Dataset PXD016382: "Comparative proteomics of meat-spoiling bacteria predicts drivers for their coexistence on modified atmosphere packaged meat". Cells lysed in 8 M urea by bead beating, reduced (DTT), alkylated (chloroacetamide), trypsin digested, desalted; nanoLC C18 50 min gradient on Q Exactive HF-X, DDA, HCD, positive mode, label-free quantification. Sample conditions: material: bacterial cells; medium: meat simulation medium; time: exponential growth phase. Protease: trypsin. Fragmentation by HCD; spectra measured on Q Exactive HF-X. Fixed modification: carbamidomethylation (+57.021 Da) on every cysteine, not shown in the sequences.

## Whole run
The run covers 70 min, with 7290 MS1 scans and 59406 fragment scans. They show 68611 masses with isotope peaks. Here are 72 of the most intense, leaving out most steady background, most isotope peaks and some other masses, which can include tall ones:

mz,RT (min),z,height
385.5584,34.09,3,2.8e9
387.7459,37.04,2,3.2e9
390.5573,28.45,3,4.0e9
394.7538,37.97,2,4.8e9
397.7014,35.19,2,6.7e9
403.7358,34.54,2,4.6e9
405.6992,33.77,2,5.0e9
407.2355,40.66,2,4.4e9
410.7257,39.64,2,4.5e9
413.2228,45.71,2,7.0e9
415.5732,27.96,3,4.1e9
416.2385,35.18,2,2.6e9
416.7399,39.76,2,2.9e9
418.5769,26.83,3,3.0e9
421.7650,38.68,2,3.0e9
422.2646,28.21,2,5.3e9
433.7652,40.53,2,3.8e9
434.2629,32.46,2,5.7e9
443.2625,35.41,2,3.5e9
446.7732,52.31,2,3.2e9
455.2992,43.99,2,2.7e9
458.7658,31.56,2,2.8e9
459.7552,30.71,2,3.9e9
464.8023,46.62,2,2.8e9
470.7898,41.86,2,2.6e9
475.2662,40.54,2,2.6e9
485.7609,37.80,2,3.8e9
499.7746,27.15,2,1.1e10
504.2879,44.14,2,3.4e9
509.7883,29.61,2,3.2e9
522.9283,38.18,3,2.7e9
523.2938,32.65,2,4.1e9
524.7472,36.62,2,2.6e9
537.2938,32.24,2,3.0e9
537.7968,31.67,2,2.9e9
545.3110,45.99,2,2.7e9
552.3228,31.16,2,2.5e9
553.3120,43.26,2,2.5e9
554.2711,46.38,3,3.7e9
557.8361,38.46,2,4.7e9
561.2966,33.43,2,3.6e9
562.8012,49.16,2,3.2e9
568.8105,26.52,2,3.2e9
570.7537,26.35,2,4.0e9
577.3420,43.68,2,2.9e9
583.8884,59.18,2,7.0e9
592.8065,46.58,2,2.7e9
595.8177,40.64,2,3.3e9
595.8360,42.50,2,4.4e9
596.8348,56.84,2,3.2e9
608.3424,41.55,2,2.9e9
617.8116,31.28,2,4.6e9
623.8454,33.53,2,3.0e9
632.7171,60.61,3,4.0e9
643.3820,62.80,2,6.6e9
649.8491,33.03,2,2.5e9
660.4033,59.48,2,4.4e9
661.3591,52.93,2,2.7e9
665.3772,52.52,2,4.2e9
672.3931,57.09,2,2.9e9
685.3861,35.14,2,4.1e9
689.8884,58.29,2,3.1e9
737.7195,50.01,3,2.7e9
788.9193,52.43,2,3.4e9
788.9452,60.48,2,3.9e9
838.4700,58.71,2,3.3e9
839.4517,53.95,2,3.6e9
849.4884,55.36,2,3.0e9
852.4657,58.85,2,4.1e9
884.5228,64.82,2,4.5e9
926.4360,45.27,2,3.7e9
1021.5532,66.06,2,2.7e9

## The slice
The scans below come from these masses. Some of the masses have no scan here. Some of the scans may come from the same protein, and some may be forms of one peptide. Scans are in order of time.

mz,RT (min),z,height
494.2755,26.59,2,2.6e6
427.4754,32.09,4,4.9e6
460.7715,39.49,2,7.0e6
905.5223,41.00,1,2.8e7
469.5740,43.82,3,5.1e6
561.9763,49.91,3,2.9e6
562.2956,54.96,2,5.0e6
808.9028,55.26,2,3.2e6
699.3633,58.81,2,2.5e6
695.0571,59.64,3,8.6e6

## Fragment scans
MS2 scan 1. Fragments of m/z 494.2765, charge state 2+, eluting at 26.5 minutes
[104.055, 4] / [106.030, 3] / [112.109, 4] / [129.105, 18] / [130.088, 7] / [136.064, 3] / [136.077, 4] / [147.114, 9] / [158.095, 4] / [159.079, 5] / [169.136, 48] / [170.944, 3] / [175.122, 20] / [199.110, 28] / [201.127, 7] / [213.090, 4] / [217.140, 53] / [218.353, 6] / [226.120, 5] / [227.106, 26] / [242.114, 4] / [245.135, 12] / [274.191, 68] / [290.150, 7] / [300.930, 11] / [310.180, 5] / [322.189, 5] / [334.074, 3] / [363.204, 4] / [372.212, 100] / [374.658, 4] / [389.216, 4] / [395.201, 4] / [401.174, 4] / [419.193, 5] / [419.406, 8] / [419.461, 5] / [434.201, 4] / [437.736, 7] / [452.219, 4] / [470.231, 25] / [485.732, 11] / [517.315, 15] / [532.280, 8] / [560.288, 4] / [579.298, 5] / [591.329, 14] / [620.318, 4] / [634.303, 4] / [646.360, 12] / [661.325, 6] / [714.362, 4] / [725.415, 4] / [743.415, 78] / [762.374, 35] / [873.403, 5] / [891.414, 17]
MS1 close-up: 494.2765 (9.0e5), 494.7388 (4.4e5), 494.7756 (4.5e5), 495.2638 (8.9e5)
Candidate sequences:
1. LMPEKDVR (confidence 99%)
Source protein: Cof-type HAD-IIB family hydrolase (BTBSAS_170012, A0A1D2KM66)
Peak labels: 104.055 imm. M, 158.095 y1-NH3, 175.122 y1, 199.110 int(PE-CO), 217.140 a2, 227.106 int(PE), 245.135 b2, 274.191 y2, 363.204 y6-H2O^2, 372.212 y6^2, 389.216 y3, 437.736 y7^2, 470.231 int(PEKD), 517.315 y4, 646.360 y5, 714.362 b6, 725.415 y6-H2O, 743.415 y6

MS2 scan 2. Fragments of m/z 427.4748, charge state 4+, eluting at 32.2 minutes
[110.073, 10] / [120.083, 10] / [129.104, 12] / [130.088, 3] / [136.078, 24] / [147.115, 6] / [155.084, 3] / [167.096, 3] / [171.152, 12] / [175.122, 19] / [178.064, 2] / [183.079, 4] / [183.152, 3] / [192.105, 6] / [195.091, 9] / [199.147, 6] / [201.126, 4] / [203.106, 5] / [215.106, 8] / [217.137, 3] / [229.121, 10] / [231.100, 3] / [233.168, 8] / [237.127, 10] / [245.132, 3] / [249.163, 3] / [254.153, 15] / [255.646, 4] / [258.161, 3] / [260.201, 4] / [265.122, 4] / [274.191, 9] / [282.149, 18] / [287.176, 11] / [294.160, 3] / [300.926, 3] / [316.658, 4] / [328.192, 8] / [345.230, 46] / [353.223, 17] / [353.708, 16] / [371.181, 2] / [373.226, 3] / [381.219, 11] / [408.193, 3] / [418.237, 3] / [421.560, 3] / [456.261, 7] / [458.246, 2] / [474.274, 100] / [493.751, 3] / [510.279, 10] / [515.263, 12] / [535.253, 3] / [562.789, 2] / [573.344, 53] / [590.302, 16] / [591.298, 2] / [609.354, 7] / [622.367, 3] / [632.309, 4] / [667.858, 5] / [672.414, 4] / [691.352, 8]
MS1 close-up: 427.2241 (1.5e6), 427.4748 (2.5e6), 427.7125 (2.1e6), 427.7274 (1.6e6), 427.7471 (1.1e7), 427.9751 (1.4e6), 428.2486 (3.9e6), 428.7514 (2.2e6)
Candidate sequences: unidentified

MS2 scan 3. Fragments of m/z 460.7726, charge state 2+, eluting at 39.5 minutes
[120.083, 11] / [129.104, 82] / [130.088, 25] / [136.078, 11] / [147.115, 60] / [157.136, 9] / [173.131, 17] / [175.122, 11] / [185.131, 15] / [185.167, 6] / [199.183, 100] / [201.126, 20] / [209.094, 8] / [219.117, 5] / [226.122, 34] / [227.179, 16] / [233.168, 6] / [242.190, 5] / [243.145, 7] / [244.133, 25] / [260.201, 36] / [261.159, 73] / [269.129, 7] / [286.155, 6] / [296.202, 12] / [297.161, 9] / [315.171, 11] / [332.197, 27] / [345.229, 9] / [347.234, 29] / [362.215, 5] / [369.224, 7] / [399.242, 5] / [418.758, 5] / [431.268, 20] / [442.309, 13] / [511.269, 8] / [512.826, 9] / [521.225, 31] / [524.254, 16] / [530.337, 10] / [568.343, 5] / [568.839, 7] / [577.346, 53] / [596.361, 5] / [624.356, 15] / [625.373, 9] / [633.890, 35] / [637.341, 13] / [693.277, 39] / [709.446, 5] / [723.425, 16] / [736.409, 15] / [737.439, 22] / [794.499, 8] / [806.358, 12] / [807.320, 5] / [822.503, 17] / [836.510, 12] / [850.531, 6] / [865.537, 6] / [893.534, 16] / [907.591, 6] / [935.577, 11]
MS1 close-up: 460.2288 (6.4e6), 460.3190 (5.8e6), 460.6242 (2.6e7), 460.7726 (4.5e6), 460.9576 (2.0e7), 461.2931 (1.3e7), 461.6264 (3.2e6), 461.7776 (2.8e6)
Candidate sequences:
1. IAVIYEGR (confidence 90%)
Source protein: Guanosine ABC transporter (ATP-binding protein) (nupO, A0A2X0PZL5)
Peak labels: 136.078 imm. Y, 157.136 a2, 175.122 y1, 185.131 b2, 524.254 y4, 637.341 y5, 736.409 y6

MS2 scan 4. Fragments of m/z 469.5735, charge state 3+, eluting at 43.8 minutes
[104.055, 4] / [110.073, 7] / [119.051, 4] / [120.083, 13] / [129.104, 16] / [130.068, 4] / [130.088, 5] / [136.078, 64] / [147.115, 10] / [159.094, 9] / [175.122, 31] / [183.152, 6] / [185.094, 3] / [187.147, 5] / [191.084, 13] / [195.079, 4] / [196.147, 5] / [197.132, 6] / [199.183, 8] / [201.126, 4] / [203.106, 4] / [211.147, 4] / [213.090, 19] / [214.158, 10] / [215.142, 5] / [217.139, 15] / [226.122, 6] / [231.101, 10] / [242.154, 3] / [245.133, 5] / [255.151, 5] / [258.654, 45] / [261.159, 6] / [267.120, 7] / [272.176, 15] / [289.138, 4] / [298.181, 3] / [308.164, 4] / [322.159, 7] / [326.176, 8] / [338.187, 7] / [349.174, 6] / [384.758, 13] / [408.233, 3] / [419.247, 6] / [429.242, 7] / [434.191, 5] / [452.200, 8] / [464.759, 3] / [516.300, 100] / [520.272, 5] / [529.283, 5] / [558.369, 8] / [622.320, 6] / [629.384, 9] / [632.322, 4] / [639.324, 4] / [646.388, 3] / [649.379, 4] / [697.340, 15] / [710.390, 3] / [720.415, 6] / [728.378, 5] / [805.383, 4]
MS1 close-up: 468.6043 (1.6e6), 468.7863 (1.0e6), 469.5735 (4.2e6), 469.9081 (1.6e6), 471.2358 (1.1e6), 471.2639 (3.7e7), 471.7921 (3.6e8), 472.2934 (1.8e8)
Candidate sequences:
1. YWEAHALQFNK (confidence 99%)
Source protein: Bifunctional ligase/repressor BirA (birA, A0A1D2KUW8)
Peak labels: 110.073 imm. H, 120.083 imm. F, 129.104 y1-H2O, 130.088 y1-NH3, 136.078 imm. Y, 147.115 y1, 159.094 imm. W, 261.159 y2, 322.159 a2, 408.233 y3, 429.242 y7^2, 464.759 y8^2, 520.272 y9-H2O^2, 529.283 y9^2, 622.320 y10^2, 649.379 y5, 720.415 y6

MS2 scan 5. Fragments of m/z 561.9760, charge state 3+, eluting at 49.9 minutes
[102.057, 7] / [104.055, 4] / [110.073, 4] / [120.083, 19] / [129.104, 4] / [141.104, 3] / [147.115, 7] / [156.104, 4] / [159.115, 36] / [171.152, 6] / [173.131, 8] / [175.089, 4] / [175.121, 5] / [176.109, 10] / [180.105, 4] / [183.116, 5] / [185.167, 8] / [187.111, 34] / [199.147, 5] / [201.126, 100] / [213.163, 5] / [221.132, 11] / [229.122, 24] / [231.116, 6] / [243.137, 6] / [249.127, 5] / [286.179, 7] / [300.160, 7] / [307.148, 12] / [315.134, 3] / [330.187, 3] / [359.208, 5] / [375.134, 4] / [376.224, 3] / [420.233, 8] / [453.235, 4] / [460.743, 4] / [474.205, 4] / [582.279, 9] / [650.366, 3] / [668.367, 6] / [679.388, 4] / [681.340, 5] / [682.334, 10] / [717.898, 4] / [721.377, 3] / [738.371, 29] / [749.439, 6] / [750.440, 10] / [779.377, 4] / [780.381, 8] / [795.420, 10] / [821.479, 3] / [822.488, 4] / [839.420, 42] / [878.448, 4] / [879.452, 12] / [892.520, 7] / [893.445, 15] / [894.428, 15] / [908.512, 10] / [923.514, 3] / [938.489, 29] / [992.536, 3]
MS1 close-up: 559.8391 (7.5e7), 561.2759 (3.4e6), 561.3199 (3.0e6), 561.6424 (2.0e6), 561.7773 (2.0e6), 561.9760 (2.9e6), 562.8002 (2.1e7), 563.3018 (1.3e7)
Candidate sequences:
1. FTVAENIILGHEPSR at M+1 (confidence 95%)
Source protein: Guanosine ABC transporter (ATP-binding protein) (nupO, A0A2X0PZL5)
Peak labels: 102.057 imm. E, 110.073 imm. H, 120.083 imm. F, 175.121 y1, 221.132 a2, 231.116 b2-H2O, 249.127 b2, 330.187 b3-H2O, 359.208 y3, 668.367 y12^2, 682.334 y6, 717.898 y13^2, 795.420 y7, 908.512 y8

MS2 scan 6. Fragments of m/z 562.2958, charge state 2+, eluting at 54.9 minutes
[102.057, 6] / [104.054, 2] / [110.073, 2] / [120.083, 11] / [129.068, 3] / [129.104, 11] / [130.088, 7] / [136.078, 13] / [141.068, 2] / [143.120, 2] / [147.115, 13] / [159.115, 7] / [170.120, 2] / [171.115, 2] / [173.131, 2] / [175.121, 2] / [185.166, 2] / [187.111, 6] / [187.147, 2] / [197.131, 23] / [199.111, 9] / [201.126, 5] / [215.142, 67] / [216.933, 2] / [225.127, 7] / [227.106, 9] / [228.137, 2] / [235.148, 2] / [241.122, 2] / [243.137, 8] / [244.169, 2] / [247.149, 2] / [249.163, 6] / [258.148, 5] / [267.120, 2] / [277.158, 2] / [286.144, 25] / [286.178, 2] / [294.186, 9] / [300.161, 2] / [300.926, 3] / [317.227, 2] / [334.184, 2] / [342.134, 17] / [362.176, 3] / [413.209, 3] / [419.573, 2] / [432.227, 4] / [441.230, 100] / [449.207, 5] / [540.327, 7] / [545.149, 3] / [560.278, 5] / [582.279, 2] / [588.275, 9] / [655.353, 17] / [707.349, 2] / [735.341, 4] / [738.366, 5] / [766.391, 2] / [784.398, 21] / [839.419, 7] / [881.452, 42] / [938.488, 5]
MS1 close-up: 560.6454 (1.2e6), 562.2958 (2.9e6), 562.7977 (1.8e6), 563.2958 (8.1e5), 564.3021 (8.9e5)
Candidate sequences:
1. ELPEDVFFK (confidence 99%)
Source protein: Putative phosphatase (BTBSAS_10043, A0A2X0QWM1)
Peak labels: 102.057 a1, 120.083 imm. F, 129.104 y1-H2O, 130.088 y1-NH3, 147.115 y1, 199.111 int(PE-CO), 215.142 a2, 225.127 b2-H2O, 227.106 int(PE), 243.137 b2, 247.149 int(VF), 277.158 y2-NH3, 294.186 y2, 342.134 int(PED), 362.176 int(DVF), 432.227 y7-H2O^2, 441.230 y7^2, 540.327 y4, 588.275 int(PEDVF), 655.353 y5, 735.341 int(PEDVFF), 766.391 y6-H2O, 784.398 y6, 881.452 y7

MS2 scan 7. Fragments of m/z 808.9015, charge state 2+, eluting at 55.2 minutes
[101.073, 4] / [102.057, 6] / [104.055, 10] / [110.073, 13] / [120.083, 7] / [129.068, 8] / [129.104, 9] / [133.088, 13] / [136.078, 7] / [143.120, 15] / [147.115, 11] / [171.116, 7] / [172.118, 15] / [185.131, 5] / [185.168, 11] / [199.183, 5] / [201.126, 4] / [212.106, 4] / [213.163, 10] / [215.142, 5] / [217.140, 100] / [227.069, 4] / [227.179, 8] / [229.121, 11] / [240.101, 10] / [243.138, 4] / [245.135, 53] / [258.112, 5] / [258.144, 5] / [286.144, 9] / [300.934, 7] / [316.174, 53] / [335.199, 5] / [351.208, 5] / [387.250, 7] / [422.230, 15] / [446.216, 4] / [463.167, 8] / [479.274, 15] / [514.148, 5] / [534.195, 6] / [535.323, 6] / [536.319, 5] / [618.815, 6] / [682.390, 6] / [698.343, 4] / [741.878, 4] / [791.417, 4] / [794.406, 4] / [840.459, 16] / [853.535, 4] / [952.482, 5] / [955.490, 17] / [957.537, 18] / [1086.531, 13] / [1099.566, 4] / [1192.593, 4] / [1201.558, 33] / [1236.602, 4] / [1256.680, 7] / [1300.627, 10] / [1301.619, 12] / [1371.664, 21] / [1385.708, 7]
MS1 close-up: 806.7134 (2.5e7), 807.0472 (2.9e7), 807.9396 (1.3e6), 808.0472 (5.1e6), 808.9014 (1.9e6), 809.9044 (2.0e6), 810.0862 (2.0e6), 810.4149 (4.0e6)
Candidate sequences:
1. MIAVDMDGTFLSSTK at M+1 (confidence 99%)
Source protein: Putative phosphatase (BTBSAS_10043, A0A2X0QWM1)
Peak labels: 104.055 imm. M, 120.083 imm. F, 129.104 y1-H2O, 143.120 int(AV-CO), 147.115 y1, 171.116 int(AV), 185.131 int(IA), 201.126 int(LS), 217.140 a2, 245.135 b2, 286.144 int(AVD), 316.174 b3, 335.199 y3, 422.230 y4, 682.390 y6, 840.459 y8, 955.490 y9, 1086.531 y10, 1201.558 y11, 1300.627 y12, 1301.619 y12 iso1, 1371.664 y13

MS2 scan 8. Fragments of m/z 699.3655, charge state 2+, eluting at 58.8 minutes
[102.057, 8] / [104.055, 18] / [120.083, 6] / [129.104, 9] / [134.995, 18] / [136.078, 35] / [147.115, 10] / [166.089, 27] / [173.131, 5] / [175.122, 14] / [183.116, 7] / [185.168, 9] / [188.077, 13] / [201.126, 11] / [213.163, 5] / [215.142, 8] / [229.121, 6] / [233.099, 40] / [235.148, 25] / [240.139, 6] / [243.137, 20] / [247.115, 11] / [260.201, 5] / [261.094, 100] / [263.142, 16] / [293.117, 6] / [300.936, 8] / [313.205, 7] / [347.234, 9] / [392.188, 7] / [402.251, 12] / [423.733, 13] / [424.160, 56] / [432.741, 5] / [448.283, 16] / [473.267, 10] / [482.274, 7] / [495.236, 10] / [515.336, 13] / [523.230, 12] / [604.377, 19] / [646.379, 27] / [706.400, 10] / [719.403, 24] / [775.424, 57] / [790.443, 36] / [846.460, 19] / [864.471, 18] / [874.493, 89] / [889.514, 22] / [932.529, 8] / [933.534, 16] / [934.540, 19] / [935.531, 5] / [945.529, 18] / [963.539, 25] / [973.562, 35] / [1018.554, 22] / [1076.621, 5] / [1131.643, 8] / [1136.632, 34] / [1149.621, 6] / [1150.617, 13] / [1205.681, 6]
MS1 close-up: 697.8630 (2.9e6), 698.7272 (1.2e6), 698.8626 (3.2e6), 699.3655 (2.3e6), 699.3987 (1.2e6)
Candidate sequences:
1. MEYVVEMLNIR at M+1 (confidence 99%)
Source protein: Guanosine ABC transporter (ATP-binding protein) (nupO, A0A2X0PZL5)
Peak labels: 102.057 imm. E, 104.055 imm. M, 136.078 imm. Y, 175.122 y1, 201.126 int(VE-CO), 229.121 int(VE), 233.099 a2, 235.148 int(YV-CO), 261.094 b2, 263.142 int(YV), 293.117 int(EY), 392.188 int(EYV), 402.251 y3, 424.160 b3, 495.236 a4, 515.336 y4, 523.230 b4, 646.379 y5, 775.424 y6, 874.493 y7, 973.562 y8, 1136.632 y9

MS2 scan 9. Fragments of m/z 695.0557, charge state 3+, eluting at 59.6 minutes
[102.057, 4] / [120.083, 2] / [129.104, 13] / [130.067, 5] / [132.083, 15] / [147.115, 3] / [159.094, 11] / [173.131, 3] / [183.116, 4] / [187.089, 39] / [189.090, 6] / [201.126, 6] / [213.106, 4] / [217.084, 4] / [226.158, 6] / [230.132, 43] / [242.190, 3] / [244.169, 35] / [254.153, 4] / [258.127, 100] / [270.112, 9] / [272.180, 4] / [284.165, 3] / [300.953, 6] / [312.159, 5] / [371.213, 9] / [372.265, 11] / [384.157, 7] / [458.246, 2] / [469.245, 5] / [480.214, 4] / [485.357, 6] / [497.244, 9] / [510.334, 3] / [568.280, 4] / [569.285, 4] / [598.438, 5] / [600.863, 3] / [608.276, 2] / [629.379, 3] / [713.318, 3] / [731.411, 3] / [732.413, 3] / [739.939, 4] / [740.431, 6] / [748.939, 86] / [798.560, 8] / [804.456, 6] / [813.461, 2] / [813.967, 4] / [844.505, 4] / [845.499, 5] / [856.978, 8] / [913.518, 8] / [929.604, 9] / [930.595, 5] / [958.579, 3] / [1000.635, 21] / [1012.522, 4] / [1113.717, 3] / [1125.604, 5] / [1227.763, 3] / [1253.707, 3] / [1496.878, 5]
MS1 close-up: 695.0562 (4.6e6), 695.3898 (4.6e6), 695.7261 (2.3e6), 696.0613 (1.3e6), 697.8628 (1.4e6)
Candidate sequences:
1. AWLSEPGDNIAMSLILKPK (confidence 99%)
Source protein: Bifunctional ligase/repressor BirA (birA, A0A1D2KUW8)
Peak labels: 102.057 imm. E, 129.104 y1-H2O, 147.115 y1, 159.094 imm. W, 173.131 int(LS-CO), 183.116 int(LS-H2O), 189.090 int(SE-CO), 201.126 int(LS), 217.084 int(SE), 226.158 y2-H2O, 230.132 a2, 242.190 int(LK), 244.169 y2, 258.127 b2, 270.112 int(PGD), 371.213 b3, 372.265 y3, 384.157 int(PGDN), 458.246 b4, 497.244 int(PGDNI), 568.280 int(PGDNIA), 569.285 b5-H2O, 598.438 y5, 739.939 y14-H2O^2, 740.431 y14-NH3^2, 748.939 y14^2, 798.560 y7, 804.456 y15-H2O^2, 813.461 y15^2, 813.967 y15^2 iso1, 856.978 y16^2, 913.518 y17^2, 929.604 y8, 1000.635 y9, 1113.717 y10, 1227.763 y11, 1496.878 y14

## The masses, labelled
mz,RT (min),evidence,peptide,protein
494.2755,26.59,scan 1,LMPEKDVR,Cof-type HAD-IIB family hydrolase (A0A1D2KM66)
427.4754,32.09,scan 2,not assigned,-
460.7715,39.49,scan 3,IAVIYEGR,nupO
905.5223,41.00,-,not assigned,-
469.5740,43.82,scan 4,YWEAHALQFNK,birA
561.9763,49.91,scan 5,FTVAENIILGHEPSR at M+1,nupO
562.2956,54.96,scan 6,ELPEDVFFK,Putative phosphatase (A0A2X0QWM1)
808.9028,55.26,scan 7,MIAVDMDGTFLSSTK at M+1,Putative phosphatase (A0A2X0QWM1)
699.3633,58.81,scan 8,MEYVVEMLNIR at M+1,nupO
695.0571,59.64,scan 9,AWLSEPGDNIAMSLILKPK,birA

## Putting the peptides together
- Scans 3, 5 and 8: 3 peptides of Guanosine ABC transporter (ATP-binding protein) (nupO, A0A2X0PZL5). These scans cover residues 1-11, 94-108 and 472-479 of its 506 residues.
- Scans 4 and 9: 2 peptides of Bifunctional ligase/repressor BirA (birA, A0A1D2KUW8). These scans cover residues 128-146 and 270-280 of its 323 residues.
- Scans 6 and 7: 2 peptides of Putative phosphatase (BTBSAS_10043, A0A2X0QWM1). These scans cover residues 4-18 and 140-148 of its 265 residues.